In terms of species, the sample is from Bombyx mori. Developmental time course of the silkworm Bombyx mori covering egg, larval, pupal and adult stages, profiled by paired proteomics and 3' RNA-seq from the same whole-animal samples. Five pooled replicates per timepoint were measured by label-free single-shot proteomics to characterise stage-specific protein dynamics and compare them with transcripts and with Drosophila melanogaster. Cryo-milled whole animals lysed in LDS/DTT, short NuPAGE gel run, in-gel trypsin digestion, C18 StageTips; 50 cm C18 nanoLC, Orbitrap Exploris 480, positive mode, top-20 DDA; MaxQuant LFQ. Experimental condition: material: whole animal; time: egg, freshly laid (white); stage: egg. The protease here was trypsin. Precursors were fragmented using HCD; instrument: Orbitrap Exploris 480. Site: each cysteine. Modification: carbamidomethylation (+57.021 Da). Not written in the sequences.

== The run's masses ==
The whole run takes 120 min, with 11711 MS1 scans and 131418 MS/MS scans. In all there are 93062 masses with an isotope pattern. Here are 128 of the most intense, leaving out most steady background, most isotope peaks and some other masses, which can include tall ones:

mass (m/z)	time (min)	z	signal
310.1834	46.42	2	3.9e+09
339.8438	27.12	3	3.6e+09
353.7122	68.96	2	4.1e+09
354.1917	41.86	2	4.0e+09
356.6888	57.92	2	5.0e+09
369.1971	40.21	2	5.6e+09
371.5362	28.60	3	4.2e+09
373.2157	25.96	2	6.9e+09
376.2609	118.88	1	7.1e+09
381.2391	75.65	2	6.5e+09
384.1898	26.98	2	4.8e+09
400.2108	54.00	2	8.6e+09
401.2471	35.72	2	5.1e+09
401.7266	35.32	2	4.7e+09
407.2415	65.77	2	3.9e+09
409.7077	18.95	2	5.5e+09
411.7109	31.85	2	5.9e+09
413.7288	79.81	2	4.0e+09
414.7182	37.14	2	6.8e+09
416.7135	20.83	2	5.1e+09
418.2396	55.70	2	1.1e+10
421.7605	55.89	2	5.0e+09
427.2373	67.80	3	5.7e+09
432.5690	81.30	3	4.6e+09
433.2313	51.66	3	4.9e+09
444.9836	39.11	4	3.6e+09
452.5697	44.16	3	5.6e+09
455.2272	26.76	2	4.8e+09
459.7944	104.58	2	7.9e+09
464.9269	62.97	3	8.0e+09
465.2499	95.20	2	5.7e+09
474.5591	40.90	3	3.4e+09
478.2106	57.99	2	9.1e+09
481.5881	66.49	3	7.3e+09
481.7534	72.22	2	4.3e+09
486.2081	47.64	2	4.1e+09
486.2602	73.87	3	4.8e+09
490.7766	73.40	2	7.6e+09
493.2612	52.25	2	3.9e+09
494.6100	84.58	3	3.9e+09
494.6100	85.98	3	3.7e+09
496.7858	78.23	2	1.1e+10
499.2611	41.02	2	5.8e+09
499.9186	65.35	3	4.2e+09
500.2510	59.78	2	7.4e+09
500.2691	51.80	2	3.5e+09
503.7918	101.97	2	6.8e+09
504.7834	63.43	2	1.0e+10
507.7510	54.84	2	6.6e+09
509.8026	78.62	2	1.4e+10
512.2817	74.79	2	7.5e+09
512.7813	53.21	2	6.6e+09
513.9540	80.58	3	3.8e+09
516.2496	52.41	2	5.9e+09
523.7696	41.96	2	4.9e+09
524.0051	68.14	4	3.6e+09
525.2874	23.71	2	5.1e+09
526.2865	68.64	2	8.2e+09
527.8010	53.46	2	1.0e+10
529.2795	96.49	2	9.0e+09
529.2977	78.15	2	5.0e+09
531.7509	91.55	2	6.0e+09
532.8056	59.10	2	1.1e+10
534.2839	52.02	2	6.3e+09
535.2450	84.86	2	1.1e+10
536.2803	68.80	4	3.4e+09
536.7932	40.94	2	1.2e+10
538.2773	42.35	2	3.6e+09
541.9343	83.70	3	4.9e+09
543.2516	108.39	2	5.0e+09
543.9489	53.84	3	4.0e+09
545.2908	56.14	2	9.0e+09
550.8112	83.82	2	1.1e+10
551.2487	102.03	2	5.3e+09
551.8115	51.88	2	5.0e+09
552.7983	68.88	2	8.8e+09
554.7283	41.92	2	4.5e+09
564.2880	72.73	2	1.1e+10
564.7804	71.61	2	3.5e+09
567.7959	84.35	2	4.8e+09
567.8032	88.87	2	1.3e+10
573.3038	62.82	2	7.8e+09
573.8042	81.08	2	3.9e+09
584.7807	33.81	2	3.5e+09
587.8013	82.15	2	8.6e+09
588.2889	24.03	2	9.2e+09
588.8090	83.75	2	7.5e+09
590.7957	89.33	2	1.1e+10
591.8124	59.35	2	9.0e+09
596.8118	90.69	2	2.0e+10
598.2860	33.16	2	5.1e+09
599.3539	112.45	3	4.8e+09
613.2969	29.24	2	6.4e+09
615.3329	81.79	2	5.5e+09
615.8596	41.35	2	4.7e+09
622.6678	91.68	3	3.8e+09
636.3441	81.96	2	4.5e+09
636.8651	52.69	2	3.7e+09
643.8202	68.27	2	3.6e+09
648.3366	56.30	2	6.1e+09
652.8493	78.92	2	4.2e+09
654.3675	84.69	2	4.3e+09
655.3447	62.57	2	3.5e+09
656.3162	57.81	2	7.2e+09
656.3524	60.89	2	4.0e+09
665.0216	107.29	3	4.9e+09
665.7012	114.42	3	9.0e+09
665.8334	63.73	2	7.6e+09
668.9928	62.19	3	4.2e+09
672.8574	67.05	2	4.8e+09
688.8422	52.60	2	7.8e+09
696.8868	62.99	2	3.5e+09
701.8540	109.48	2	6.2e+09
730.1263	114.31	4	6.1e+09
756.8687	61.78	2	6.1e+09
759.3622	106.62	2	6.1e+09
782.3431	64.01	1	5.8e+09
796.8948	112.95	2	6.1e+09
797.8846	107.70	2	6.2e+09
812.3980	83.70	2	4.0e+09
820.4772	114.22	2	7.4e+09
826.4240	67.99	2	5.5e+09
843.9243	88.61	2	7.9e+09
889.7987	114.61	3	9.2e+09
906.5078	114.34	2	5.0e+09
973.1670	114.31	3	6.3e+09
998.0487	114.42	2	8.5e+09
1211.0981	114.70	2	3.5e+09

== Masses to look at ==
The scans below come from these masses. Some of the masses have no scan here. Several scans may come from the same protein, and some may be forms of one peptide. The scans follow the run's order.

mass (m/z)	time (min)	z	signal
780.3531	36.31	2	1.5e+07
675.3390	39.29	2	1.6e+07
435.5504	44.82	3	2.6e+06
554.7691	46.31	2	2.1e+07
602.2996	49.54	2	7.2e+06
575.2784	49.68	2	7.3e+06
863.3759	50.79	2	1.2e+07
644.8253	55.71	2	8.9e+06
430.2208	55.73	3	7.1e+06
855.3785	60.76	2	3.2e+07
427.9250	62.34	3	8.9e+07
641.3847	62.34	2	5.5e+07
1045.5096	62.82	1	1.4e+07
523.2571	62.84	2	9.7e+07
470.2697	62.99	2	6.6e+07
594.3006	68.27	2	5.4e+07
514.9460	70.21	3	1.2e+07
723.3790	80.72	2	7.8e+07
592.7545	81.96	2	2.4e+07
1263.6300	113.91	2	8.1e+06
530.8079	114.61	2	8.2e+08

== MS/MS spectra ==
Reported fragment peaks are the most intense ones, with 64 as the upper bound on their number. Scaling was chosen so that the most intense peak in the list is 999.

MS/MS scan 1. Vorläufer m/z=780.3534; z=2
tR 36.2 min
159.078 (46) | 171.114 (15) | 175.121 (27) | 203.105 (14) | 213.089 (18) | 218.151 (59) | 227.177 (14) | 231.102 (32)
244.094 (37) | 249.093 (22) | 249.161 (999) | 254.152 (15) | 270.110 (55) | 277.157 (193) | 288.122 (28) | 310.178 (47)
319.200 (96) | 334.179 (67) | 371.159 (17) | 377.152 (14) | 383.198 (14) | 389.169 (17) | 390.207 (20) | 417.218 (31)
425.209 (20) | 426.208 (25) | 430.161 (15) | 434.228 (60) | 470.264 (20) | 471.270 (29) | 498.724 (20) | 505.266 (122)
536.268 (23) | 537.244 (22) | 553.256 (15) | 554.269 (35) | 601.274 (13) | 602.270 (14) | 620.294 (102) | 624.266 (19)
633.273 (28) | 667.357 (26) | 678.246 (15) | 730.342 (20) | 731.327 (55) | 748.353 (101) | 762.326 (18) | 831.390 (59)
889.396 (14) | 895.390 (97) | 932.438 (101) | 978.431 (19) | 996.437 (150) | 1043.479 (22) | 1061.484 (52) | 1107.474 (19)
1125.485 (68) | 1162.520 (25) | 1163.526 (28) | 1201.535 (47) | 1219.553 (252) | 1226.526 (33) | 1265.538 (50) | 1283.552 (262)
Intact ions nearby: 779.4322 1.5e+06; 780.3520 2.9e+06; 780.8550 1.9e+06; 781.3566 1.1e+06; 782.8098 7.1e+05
Peak annotations:
218.151: y2 +AK
319.200: y3 +T
434.228: y4 +D
505.266: y5 +A
620.294: y6 +D
748.353: y7 +Q
895.390: y8 +M[Oxidation]
996.437: y9 +T
498.724: y9++
1125.485: y10 +E
1226.526: y11 +T
1283.552: y12 +G
277.157: b2 +YI
334.179: b3 +G
730.342: y7-H2O
731.327: y7-NH3
831.390: y8-CH4SO
932.438: y9-CH4SO
978.431: y9-H2O
1061.484: y10-CH4SO
1107.474: y10-H2O
1219.553: y12-CH4SO
1265.538: y12-H2O
633.273: y12-H2O++
417.218: b4-H2O
249.161: a2
159.078: internal GT
171.114: internal IG
244.094: internal QD
249.093: internal TM[Oxidation]
270.110: internal GTE-H2O
288.122: internal GTE
377.152: internal TM[Oxidation]Q
389.169: internal GTET
430.161: internal QDAD
Interpretation: YIGTETM[Oxidation]QDADTAK
Match probability: 99%
From: Counting factor associated protein D (A0A8R2HQW9)

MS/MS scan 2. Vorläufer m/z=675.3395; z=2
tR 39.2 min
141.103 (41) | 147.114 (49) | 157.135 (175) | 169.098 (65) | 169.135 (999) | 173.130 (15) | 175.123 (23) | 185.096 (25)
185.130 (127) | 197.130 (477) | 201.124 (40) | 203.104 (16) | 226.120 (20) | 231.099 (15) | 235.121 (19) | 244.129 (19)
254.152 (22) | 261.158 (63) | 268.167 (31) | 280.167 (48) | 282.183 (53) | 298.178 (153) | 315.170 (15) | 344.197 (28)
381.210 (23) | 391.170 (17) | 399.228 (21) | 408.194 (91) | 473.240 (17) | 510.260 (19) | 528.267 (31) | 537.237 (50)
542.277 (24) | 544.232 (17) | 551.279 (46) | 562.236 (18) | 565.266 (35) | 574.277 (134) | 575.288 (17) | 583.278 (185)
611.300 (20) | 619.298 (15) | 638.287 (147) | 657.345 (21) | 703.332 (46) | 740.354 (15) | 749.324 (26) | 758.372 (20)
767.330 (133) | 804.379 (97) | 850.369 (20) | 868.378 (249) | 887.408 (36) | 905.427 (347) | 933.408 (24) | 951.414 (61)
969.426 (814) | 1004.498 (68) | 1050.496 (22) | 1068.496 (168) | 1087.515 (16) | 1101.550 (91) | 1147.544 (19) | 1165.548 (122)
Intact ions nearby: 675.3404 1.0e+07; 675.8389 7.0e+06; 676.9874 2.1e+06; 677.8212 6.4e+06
Peak annotations:
147.114: y1 +K
261.158: y2 +N
408.194: y3 +M[Oxidation]
537.237: y4 +E
638.287: y5 +T
767.330: y6 +E
868.378: y7 +T
969.426: y8 +T
1068.496: y9 +V
1165.548: y10 +P
583.278: y10++
185.130: b2 +IA
282.183: b3 +P
244.129: y2-NH3
344.197: y3-CH4SO
391.170: y3-NH3
473.240: y4-CH4SO
703.332: y6-CH4SO
749.324: y6-H2O
804.379: y7-CH4SO
850.369: y7-H2O
905.427: y8-CH4SO
951.414: y8-H2O
1004.498: y9-CH4SO
1101.550: y10-CH4SO
1147.544: y10-H2O
551.279: y10-CH4SO++
574.277: y10-H2O++
157.135: a2
141.103: internal AP-CO
169.098: internal AP
169.135: internal PV-CO
173.130: internal VT-CO
197.130: internal PV
201.124: internal VT
203.104: internal TT
231.099: internal TE
268.167: internal APV
280.167: internal PVT-H2O
298.178: internal PVT
399.228: internal PVTT
528.267: internal PVTTE
Interpretation: IAPVTTETEM[Oxidation]NK
Match probability: 99%
From: Counting factor associated protein D (A0A8R2HQW9)

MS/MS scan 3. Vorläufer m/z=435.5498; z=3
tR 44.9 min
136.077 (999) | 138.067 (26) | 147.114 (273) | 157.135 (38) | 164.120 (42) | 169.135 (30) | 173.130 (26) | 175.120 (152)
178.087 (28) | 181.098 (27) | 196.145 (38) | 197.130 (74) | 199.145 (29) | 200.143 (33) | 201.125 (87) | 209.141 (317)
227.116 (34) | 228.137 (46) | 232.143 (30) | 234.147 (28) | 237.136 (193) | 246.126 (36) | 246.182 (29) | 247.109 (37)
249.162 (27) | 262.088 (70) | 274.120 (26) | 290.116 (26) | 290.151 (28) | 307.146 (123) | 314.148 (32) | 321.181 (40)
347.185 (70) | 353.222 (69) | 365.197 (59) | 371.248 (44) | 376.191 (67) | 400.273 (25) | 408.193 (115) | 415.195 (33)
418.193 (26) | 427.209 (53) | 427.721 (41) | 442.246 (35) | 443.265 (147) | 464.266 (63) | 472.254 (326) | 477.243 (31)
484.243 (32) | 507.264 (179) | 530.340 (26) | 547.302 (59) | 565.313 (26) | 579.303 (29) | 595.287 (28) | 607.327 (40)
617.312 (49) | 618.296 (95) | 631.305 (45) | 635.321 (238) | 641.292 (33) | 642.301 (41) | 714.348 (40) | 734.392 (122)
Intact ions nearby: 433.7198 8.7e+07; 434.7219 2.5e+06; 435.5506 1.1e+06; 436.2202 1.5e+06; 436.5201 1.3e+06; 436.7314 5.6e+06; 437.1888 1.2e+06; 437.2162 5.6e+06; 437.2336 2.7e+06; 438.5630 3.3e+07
Peak annotations:
147.114: y1 +K
246.182: y2 +V
507.264: y5 +GGM[Oxidation]
472.254: b4
635.321: b5 +Y
376.191: y3-NH3
443.265: y5-CH4SO
227.116: b2-NH3
617.312: b5-H2O
618.296: b5-NH3
607.327: a5
262.088: internal GGM[Oxidation]
136.077: immonium Y
Interpretation: SRIDYYGGM[Oxidation]VK
Match probability: 95%
From: Counting factor associated protein D (A0A8R2HQW9)

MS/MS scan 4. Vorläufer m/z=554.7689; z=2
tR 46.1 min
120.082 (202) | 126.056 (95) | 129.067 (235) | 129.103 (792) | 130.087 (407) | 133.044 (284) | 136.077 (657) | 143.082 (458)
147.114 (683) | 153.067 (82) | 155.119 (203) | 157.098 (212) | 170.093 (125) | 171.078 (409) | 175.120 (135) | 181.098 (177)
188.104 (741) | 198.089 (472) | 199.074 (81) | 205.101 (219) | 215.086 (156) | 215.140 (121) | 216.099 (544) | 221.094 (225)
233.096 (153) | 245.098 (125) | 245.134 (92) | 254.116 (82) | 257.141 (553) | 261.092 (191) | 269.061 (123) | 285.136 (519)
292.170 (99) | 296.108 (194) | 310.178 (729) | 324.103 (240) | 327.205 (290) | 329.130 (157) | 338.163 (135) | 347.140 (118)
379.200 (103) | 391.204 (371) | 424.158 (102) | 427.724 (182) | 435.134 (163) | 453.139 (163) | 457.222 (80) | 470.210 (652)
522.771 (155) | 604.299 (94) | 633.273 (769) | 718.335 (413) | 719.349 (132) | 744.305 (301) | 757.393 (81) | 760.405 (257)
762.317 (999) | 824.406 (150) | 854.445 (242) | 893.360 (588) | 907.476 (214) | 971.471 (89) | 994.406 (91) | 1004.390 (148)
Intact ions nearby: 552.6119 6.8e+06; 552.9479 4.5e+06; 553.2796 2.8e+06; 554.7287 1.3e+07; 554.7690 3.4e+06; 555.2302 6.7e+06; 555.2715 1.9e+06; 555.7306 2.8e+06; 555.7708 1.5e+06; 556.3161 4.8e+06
Peak annotations:
147.114: y1 +K
391.204: y3 +PM[Oxidation]
824.406: y7
971.471: y8 +F
285.136: b2 +HF
457.222: b4 +AT
718.335: b6 +FN
129.103: y1-H2O
130.087: y1-NH3
327.205: y3-CH4SO
760.405: y7-CH4SO
907.476: y8-CH4SO
338.163: b3-H2O
257.141: a2
522.771: p-CH4SO++
120.082: immonium F
Interpretation: HFATFNPM[Oxidation]K
Match probability: 99%
From: Counting factor associated protein D (A0A8R2HQW9)
Probable co-eluting peptide: NTMEYCYK/2 at m/z 554.73, with b2 216.099, y2 310.178, b3 347.140, y3 470.210, y4 633.273, y5 762.317, y6 893.360, y7 994.406

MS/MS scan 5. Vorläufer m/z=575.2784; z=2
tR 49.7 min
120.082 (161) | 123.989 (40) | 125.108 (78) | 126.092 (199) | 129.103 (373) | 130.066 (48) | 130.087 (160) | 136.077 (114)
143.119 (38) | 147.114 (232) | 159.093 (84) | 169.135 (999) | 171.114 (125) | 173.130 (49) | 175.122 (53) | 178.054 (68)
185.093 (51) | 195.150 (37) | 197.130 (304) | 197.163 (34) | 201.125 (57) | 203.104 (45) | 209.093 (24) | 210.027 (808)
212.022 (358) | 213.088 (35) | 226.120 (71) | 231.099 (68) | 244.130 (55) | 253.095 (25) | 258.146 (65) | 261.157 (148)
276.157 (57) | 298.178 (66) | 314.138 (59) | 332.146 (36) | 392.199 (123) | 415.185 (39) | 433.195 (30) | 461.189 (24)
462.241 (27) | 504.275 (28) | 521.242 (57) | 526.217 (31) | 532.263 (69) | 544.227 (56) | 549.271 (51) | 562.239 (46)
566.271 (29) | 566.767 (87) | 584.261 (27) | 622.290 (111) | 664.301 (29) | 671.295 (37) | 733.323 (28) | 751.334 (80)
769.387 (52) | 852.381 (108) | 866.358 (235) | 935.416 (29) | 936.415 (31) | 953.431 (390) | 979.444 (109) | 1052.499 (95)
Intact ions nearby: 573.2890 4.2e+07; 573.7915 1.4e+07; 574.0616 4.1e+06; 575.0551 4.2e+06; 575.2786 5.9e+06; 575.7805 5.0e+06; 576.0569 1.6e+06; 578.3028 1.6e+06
Peak annotations:
147.114: y1 +K
261.157: y2 +N
392.199: y3 +M
521.242: y4 +E
622.290: y5 +T
751.334: y6 +E
852.381: y7 +T
953.431: y8 +T
1052.499: y9 +V
197.130: b2 +PV
298.178: b3 +T
129.103: y1-H2O
130.087: y1-NH3
244.130: y2-NH3
733.323: y6-H2O
935.416: y8-H2O
169.135: a2
566.271: p-H2O++
566.767: p-NH3++
173.130: internal VT-CO
185.093: internal TT-H2O
201.125: internal VT
203.104: internal TT
213.088: internal TE-H2O
231.099: internal TE
314.138: internal TTE-H2O
332.146: internal TTE
433.195: internal TTET
461.189: internal TETE
936.415: y8-H2O 13C
Interpretation: PVTTETEMNK
Match probability: 99%
From: Counting factor associated protein D (A0A8R2HQW9)

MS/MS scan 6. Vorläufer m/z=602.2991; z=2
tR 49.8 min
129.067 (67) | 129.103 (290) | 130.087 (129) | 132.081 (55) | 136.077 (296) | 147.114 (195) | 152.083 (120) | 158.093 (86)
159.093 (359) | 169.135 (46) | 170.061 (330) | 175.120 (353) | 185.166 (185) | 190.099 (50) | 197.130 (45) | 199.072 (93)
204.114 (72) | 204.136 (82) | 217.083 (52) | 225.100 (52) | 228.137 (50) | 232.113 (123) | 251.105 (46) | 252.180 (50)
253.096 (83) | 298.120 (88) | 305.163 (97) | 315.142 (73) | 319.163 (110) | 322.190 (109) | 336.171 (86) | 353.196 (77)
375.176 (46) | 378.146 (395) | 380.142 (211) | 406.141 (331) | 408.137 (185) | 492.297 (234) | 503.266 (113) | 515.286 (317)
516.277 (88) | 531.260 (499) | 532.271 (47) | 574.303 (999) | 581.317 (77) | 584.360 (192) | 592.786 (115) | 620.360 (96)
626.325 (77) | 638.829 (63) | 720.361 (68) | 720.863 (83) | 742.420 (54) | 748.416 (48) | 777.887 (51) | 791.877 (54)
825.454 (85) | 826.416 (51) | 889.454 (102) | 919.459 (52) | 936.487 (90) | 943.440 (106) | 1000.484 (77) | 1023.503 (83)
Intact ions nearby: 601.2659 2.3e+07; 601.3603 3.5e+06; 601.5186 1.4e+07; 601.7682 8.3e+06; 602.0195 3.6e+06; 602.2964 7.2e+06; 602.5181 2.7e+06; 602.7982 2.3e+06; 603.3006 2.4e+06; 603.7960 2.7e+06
Peak annotations:
147.114: y1 +K
319.163: y3 +GD
515.286: y5 +PV
742.420: y7 +VQ
889.454: y8 +M[Oxidation]
315.142: b2 +WQ
129.103: y1-H2O
130.087: y1-NH3
626.325: y6-NH3
825.454: y8-CH4SO
1000.484: y9-NH3
298.120: b2-NH3
159.093: immonium W
Interpretation: WQM[Oxidation]VQPVGDK
Match probability: 99%
From: Counting factor associated protein D (A0A8R2HQW9)

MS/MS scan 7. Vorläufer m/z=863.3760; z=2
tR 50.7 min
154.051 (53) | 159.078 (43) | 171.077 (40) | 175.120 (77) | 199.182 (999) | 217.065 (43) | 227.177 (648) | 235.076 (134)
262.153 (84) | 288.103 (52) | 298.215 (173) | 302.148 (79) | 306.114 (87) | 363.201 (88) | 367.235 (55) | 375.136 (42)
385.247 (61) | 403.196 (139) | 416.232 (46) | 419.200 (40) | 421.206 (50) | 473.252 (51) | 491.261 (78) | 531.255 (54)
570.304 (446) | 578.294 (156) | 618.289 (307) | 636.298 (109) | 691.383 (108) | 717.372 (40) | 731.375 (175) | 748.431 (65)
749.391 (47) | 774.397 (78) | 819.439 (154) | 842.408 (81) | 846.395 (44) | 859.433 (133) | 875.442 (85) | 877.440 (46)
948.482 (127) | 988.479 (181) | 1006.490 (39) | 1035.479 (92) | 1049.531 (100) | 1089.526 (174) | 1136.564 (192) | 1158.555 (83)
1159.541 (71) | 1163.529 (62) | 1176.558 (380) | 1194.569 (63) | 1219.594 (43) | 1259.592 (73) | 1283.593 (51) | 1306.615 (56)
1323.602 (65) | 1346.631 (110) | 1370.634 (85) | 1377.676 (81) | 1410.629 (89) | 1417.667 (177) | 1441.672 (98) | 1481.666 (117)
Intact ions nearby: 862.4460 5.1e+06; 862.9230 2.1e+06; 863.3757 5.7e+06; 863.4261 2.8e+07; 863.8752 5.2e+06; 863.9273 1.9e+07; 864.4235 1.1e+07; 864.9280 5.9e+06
Peak annotations:
175.120: y1 +R
262.153: y2 +S
416.232: y4 +PG
473.252: y5 +G
570.304: y6 +P
717.372: y7 +F
774.397: y8 +G
875.442: y9 +T
1035.479: y10 +C
1163.529: y11 +Q
302.148: y3-NH3
Interpretation: VDSNM[Oxidation]QCTGFPGPGSR
Match probability: 90%
From: Counting factor associated protein D (A0A8R2HQW9)

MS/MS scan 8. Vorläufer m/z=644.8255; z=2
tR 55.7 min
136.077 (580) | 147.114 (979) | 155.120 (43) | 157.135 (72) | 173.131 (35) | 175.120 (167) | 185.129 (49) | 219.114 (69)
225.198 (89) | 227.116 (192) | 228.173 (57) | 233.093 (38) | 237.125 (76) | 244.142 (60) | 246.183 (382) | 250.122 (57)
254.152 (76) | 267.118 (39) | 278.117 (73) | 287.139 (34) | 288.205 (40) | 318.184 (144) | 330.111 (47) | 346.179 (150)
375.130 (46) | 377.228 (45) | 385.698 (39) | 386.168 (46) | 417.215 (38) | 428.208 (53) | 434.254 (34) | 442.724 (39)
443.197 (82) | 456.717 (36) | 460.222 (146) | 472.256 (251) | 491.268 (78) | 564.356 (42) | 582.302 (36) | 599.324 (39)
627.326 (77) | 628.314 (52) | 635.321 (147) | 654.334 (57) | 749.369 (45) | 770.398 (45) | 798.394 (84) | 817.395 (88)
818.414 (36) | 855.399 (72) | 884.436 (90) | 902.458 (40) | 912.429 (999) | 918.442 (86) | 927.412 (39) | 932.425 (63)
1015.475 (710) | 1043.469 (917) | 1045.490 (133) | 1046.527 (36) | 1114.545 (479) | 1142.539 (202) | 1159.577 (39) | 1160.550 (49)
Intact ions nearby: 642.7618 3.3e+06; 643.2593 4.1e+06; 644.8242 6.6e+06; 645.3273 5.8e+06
Relative to scan 3, the neutral mass is about 15.99 Da lighter. Recurring here: that scan's b4, b5, y1 and y2. Moved by the same mass: scan 3's y5 to 491.268.
Peak annotations:
147.114: y1 +K
246.183: y2 +V
377.228: y3 +M
491.268: y5 +GG
654.334: y6 +Y
817.395: y7 +Y
932.425: y8 +D
244.142: b2 +SR
472.256: b4 +ID
635.321: b5 +Y
798.394: b6 +Y
855.399: b7 +G
428.208: b7++
912.429: b8 +G
456.717: b8++
1043.469: b9 +M
1142.539: b10 +V
228.173: y2-H2O
417.215: y4-NH3
227.116: b2-NH3
884.436: a8
1015.475: a9
1114.545: a10
278.117: internal YGG
136.077: immonium Y
Interpretation: SRIDYYGGMVK
Match probability: 99%
From: Counting factor associated protein D (A0A8R2HQW9)

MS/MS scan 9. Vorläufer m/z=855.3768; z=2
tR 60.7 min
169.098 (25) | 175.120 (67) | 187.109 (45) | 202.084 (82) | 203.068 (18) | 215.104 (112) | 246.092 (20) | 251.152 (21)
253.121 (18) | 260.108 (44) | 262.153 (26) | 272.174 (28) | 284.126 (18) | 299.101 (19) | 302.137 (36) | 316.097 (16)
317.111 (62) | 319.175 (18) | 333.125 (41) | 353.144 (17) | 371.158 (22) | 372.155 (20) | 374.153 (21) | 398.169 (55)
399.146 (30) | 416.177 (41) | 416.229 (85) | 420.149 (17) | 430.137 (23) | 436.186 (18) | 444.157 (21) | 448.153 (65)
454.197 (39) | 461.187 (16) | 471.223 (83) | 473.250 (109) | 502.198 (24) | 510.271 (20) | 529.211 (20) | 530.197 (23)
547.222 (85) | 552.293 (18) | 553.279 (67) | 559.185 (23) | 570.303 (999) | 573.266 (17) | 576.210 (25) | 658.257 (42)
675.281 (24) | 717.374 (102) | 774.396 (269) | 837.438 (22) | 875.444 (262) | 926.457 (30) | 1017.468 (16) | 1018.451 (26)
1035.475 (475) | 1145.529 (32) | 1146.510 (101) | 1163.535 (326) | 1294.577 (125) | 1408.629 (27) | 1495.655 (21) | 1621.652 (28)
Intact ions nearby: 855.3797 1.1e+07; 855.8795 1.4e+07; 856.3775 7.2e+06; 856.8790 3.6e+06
Compared with scan 7, this peptide measures about 16.00 Da lighter. Recurring here: scan 7's y4, y5, y6, y7, y8, y9, y10 and y11.
Peak annotations:
175.120: y1 +R
262.153: y2 +S
319.175: y3 +G
416.229: y4 +P
473.250: y5 +G
570.303: y6 +P
717.374: y7 +F
774.396: y8 +G
875.444: y9 +T
1035.475: y10 +C
1163.535: y11 +Q
1294.577: y12 +M
1408.629: y13 +N
1495.655: y14 +S
215.104: b2 +VD
302.137: b3 +S
416.177: b4 +N
547.222: b5 +M
675.281: b6 +Q
552.293: y6-H2O
553.279: y6-NH3
1017.468: y10-H2O
1018.451: y10-NH3
1145.529: y11-H2O
1146.510: y11-NH3
573.266: y11-H2O++
284.126: b3-H2O
398.169: b4-H2O
529.211: b5-H2O
530.197: b5-NH3
658.257: b6-NH3
187.109: a2
202.084: internal SN
203.068: internal DS
246.092: internal NM
260.108: internal MQ
299.101: internal DSN-H2O
317.111: internal DSN
333.125: internal SNM
374.153: internal NMQ
448.153: internal DSNM
461.187: internal SNMQ
Interpretation: VDSNMQCTGFPGPGSR
Match probability: 99%
From: Counting factor associated protein D (A0A8R2HQW9)

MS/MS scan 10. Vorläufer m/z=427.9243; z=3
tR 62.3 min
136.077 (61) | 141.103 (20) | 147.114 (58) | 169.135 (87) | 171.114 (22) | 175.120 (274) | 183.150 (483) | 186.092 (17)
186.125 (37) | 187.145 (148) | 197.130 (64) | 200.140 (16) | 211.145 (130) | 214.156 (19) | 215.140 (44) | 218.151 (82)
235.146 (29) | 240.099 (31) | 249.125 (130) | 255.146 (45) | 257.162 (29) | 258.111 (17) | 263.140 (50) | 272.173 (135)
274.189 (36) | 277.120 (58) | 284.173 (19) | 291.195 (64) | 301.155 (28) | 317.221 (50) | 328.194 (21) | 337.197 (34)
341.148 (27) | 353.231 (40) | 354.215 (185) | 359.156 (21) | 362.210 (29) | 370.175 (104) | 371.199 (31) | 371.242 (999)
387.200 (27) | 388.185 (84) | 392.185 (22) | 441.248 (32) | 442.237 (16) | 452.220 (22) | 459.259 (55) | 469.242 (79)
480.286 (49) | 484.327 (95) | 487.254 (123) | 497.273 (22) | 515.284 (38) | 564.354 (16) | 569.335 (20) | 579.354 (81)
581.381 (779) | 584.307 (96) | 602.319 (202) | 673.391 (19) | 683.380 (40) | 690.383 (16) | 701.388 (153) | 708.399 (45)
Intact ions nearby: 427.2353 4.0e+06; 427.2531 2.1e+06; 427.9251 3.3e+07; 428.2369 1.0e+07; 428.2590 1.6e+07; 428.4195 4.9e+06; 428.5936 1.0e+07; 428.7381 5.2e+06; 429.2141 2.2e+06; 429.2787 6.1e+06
Peak annotations:
175.120: y1 +R
274.189: y2 +V
371.242: y3 +P
186.125: y3++
484.327: y4 +I
581.381: y5 +P
291.195: y5++
215.140: b2 +TL
515.284: b5 +KGD
602.319: b6 +S
701.388: b7 +V
257.162: y2-NH3
353.231: y3-H2O
354.215: y3-NH3
564.354: y5-NH3
197.130: b2-H2O
497.273: b5-H2O
584.307: b6-H2O
683.380: b7-H2O
187.145: a2
673.391: a7
183.150: internal PI-CO
211.145: internal PI
301.155: internal KGD
359.156: internal GDSV
388.185: internal KGDS
Interpretation: TLKGDSVPIPVR
Match probability: 99%
From: Counting factor associated protein D (A0A8R2HQW9)
Probable co-eluting peptide: FEVYVAK/2 at m/z 428.24, with y1 147.114, y2 218.151, b2 277.120, y3 317.221, y4 480.286, y5 579.354, y6 708.399

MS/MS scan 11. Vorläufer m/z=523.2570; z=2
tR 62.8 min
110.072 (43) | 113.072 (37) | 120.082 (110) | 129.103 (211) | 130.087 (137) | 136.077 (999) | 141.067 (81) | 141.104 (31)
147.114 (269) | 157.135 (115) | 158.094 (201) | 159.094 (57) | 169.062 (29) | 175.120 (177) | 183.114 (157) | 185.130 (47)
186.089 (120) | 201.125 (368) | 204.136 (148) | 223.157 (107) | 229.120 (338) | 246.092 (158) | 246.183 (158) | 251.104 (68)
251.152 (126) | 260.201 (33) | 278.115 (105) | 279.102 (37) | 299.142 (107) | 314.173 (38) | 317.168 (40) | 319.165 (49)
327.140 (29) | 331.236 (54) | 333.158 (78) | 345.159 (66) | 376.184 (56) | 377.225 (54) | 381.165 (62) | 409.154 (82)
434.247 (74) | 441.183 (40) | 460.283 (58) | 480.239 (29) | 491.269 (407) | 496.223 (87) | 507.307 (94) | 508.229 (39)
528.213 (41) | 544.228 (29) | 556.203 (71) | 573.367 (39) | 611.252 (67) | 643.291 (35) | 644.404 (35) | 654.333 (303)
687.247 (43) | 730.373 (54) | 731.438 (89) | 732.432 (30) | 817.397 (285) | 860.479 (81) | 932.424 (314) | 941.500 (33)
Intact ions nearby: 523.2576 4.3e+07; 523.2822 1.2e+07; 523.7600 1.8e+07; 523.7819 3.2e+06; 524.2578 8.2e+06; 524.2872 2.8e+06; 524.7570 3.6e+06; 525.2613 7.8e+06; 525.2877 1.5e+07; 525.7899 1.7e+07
Compared with scan 8, the neutral mass is about 243.14 Da lighter. Shared peaks include that scan's y1, y2, y3, y5, y6, y7 and y8. Moved by the same mass: that scan's b4 to 229.120 (b2 here).
Peak annotations:
147.114: y1 +K
246.183: y2 +V
377.225: y3 +M
434.247: y4 +G
491.269: y5 +G
654.333: y6 +Y
817.397: y7 +Y
932.424: y8 +D
229.120: b2 +ID
129.103: y1-H2O
130.087: y1-NH3
201.125: a2
246.092: internal GGM
251.104: internal DY-CO
278.115: internal YGG
279.102: internal DY
345.159: internal GGMV
409.154: internal YGGM
441.183: internal YYGG
136.077: immonium Y
Interpretation: IDYYGGMVK
Match probability: 99%
From: Counting factor associated protein D (A0A8R2HQW9)

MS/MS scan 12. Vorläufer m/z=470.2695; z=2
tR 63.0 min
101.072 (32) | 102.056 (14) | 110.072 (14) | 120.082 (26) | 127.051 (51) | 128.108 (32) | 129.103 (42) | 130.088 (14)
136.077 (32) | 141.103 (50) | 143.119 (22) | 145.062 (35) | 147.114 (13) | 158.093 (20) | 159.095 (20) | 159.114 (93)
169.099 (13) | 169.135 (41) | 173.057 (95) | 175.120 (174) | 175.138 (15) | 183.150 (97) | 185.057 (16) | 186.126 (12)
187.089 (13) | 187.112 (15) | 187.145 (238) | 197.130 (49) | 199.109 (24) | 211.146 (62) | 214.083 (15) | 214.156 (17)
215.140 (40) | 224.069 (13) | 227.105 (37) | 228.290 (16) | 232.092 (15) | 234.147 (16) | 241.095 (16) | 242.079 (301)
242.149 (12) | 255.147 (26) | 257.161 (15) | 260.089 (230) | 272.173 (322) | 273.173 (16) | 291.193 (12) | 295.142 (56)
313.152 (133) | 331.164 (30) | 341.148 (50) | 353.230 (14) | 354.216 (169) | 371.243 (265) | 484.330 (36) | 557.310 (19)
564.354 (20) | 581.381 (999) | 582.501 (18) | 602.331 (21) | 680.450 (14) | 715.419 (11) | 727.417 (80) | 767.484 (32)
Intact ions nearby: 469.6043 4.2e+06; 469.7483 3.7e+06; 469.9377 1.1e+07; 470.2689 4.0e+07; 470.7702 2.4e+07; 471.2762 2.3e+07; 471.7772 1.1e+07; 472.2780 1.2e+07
Against scan 10, the neutral mass is about 342.23 Da lighter. Recurring here: scan 10's y1, y3, y4, y5 and y5++. Moved by the same mass: that scan's b5 to 173.057 (b2 here), b6 to 260.089 (b3 here).
Peak annotations:
175.120: y1 +R
371.243: y3 +PV
484.330: y4 +I
581.381: y5 +P
291.193: y5++
680.450: y6 +V
767.484: y7 +S
173.057: b2 +GD
260.089: b3 +S
158.093: y1-NH3
257.161: y2-NH3
353.230: y3-H2O
354.216: y3-NH3
564.354: y5-NH3
242.079: b3-H2O
341.148: b4-H2O
145.062: a2
232.092: a3
169.135: internal VP-CO
183.150: internal PI-CO
197.130: internal VP
211.146: internal PI
Interpretation: GDSVPIPVR
Match probability: 99%
From: Counting factor associated protein D (A0A8R2HQW9)

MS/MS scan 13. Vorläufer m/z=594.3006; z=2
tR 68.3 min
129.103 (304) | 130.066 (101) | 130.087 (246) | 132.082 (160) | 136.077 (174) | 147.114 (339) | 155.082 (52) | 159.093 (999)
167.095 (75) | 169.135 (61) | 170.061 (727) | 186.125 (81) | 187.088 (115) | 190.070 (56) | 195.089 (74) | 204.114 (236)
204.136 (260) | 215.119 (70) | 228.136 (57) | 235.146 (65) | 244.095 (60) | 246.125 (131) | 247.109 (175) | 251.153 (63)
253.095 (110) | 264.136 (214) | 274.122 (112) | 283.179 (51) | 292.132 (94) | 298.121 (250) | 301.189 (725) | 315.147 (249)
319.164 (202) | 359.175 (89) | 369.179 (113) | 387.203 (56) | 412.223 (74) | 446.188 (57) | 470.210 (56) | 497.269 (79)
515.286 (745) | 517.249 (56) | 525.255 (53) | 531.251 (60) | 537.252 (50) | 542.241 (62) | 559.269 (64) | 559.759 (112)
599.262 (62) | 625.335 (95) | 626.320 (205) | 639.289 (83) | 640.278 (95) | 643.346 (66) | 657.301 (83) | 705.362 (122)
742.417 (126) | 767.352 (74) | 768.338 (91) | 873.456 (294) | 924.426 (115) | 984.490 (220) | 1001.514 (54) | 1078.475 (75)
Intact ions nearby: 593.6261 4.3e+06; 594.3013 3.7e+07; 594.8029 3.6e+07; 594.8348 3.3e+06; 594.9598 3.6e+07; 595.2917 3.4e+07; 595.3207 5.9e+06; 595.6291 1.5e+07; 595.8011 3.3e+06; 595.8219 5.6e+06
Against scan 6, this peptide measures about 16.00 Da lighter. Shared peaks include scan 6's b2, y1, y3, y5 and y7. Shifted by that mass: scan 6's y8 to 873.456.
Peak annotations:
147.114: y1 +K
319.164: y3 +GD
515.286: y5 +PV
643.346: y6 +Q
742.417: y7 +V
873.456: y8 +M
1001.514: y9 +Q
315.147: b2 +WQ
446.188: b3 +M
129.103: y1-H2O
130.087: y1-NH3
625.335: y6-H2O
626.320: y6-NH3
984.490: y9-NH3
298.121: b2-NH3
228.136: internal VQ
359.175: internal QMV
369.179: internal PVGD
159.093: immonium W
Interpretation: WQMVQPVGDK
Match probability: 98%
From: Counting factor associated protein D (A0A8R2HQW9)

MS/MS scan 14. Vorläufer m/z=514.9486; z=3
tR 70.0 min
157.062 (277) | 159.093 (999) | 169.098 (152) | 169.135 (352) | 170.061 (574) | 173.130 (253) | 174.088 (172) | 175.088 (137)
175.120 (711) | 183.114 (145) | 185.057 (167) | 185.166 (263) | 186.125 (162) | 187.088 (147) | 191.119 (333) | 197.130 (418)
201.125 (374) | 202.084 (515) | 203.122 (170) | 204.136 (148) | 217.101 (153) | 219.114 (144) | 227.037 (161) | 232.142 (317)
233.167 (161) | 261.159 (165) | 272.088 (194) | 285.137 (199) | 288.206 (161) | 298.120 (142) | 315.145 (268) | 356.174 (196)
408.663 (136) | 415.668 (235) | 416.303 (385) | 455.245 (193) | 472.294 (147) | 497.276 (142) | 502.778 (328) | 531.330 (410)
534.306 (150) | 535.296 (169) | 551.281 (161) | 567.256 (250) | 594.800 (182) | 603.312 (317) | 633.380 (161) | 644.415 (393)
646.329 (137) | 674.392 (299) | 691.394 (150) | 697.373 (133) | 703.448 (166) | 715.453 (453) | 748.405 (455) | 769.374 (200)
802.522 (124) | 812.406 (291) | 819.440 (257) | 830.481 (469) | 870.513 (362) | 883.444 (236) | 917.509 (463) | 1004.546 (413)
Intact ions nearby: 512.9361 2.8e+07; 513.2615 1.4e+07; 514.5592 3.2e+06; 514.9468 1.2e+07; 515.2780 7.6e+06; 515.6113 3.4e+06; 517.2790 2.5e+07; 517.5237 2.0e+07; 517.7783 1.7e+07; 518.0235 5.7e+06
Relative to scan 13, the neutral mass is about 355.24 Da heavier. The peaks in common include scan 13's b2. Shifted by that mass: that scan's y3 to 674.392 (y6 here), y5 to 870.513 (y8 here).
Peak annotations:
261.159: y2 +NK
674.392: y6
870.513: y8 +PV
315.145: b2 +WQ
298.120: b2-NH3
159.093: immonium W
Interpretation: WQMVQPVGDKLNK
Match probability: 90%
From: Counting factor associated protein D (A0A8R2HQW9)

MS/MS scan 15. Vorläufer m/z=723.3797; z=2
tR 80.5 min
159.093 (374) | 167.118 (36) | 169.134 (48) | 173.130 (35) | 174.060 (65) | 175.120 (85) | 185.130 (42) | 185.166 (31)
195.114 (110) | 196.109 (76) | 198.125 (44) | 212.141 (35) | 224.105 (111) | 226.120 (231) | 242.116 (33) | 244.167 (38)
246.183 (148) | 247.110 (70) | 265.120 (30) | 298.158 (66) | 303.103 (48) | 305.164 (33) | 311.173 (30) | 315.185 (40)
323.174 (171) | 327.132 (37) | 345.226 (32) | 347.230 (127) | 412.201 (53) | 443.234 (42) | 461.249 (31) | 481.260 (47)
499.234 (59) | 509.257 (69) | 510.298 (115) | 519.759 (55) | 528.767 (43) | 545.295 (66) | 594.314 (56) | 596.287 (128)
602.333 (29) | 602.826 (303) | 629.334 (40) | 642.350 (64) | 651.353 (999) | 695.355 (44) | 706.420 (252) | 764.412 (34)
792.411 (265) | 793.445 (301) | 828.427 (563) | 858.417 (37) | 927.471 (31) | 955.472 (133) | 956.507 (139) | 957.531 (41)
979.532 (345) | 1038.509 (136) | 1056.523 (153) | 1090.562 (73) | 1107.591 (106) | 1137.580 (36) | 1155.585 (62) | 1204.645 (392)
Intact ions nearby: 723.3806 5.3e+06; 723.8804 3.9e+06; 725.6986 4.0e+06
Peak annotations:
246.183: y2 +VK
347.230: y3 +T
510.298: y4 +Y
706.420: y6 +PV
793.445: y7 +S
979.532: y8 +W
1107.591: y9 +Q
1204.645: y10 +P
602.826: y10++
651.353: y11++ +P
242.116: b3 +GSP
481.260: y8-H2O++
1090.562: y9-NH3
545.295: y9-H2O++
594.314: y10-NH3++
642.350: y11-H2O++
224.105: b3-H2O
167.118: internal PP-CO
195.114: internal PP
198.125: internal PQ-CO
226.120: internal PQ
247.110: internal YT-H2O
265.120: internal YT
323.174: internal PPQ
412.201: internal PQW
499.234: internal PQWS
509.257: internal PPQW
596.287: internal PPQWS
695.355: internal PQWSPV
159.093: immonium W
Interpretation: GSPPQWSPVYTVK
Match probability: 99%
From: Counting factor associated protein D (A0A8R2HQW9)

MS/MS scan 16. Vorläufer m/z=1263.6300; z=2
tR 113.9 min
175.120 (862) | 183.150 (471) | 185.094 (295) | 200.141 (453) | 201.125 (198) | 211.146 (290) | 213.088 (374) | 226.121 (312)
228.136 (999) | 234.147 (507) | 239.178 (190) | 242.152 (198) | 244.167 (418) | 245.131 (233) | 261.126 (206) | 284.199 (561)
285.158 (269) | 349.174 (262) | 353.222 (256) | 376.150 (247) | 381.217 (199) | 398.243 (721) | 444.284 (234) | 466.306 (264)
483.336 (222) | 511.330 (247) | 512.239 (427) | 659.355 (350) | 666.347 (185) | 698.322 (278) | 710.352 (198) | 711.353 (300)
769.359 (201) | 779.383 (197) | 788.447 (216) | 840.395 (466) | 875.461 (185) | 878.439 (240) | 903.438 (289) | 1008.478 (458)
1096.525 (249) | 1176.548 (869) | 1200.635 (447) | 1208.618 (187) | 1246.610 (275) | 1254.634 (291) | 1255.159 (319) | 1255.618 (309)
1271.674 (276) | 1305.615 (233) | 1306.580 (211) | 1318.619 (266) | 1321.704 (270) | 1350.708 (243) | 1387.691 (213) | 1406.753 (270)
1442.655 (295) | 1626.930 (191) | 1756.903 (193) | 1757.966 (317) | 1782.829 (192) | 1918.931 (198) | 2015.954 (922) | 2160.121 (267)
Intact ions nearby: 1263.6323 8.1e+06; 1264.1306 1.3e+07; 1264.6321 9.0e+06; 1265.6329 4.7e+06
Peak annotations:
234.147: y2 +SK
349.174: y3 +D
512.239: y4 +Y
698.322: y5 +W
769.359: y6 +A
1176.548: y9 +PFY
1442.655: y11 +HE
2015.954: y16
1008.478: y16++
284.199: b3 +GLL
398.243: b4 +N
511.330: b5 +I
1350.708: b12
381.217: b4-NH3
483.336: a5
1254.634: p-H2O++
711.353: internal PYAELH
Interpretation: GLLNIPYAELHEPFYAWYDSK
Match probability: 99%
From: Counting factor associated protein D (A0A8R2HQW9)

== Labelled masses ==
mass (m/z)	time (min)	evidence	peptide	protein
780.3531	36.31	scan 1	YIGTETM[Oxidation]QDADTAK	Counting factor associated protein D (A0A8R2HQW9)
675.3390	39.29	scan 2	IAPVTTETEM[Oxidation]NK	Counting factor associated protein D (A0A8R2HQW9)
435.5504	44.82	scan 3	SRIDYYGGM[Oxidation]VK	Counting factor associated protein D (A0A8R2HQW9)
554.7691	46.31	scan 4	HFATFNPM[Oxidation]K	Counting factor associated protein D (A0A8R2HQW9)
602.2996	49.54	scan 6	WQM[Oxidation]VQPVGDK	Counting factor associated protein D (A0A8R2HQW9)
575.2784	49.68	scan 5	PVTTETEMNK	Counting factor associated protein D (A0A8R2HQW9)
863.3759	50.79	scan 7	VDSNM[Oxidation]QCTGFPGPGSR	Counting factor associated protein D (A0A8R2HQW9)
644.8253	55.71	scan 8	SRIDYYGGMVK	Counting factor associated protein D (A0A8R2HQW9)
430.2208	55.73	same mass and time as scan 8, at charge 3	SRIDYYGGMVK	Counting factor associated protein D (A0A8R2HQW9)
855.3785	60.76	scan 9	VDSNMQCTGFPGPGSR	Counting factor associated protein D (A0A8R2HQW9)
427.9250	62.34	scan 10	TLKGDSVPIPVR	Counting factor associated protein D (A0A8R2HQW9)
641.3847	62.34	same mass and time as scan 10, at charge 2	TLKGDSVPIPVR	Counting factor associated protein D (A0A8R2HQW9)
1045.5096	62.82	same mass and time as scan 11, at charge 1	IDYYGGMVK	Counting factor associated protein D (A0A8R2HQW9)
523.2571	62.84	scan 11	IDYYGGMVK	Counting factor associated protein D (A0A8R2HQW9)
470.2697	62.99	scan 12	GDSVPIPVR	Counting factor associated protein D (A0A8R2HQW9)
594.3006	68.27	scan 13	WQMVQPVGDK	Counting factor associated protein D (A0A8R2HQW9)
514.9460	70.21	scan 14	WQMVQPVGDKLNK	Counting factor associated protein D (A0A8R2HQW9)
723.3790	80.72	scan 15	GSPPQWSPVYTVK	Counting factor associated protein D (A0A8R2HQW9)
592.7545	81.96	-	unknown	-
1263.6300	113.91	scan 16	GLLNIPYAELHEPFYAWYDSK	Counting factor associated protein D (A0A8R2HQW9)
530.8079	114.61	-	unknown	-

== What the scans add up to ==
- Scans 1, 2, 3, 4, 5, 6, 7, 8, 9, 10, 11, 12, 13, 14, 15 and 16: 13 peptides of Counting factor associated protein D (A0A8R2HQW9). These scans cover residues 38-71, 75-85, 103-114, 142-168, 178-189 and 225-249 of its 570 residues.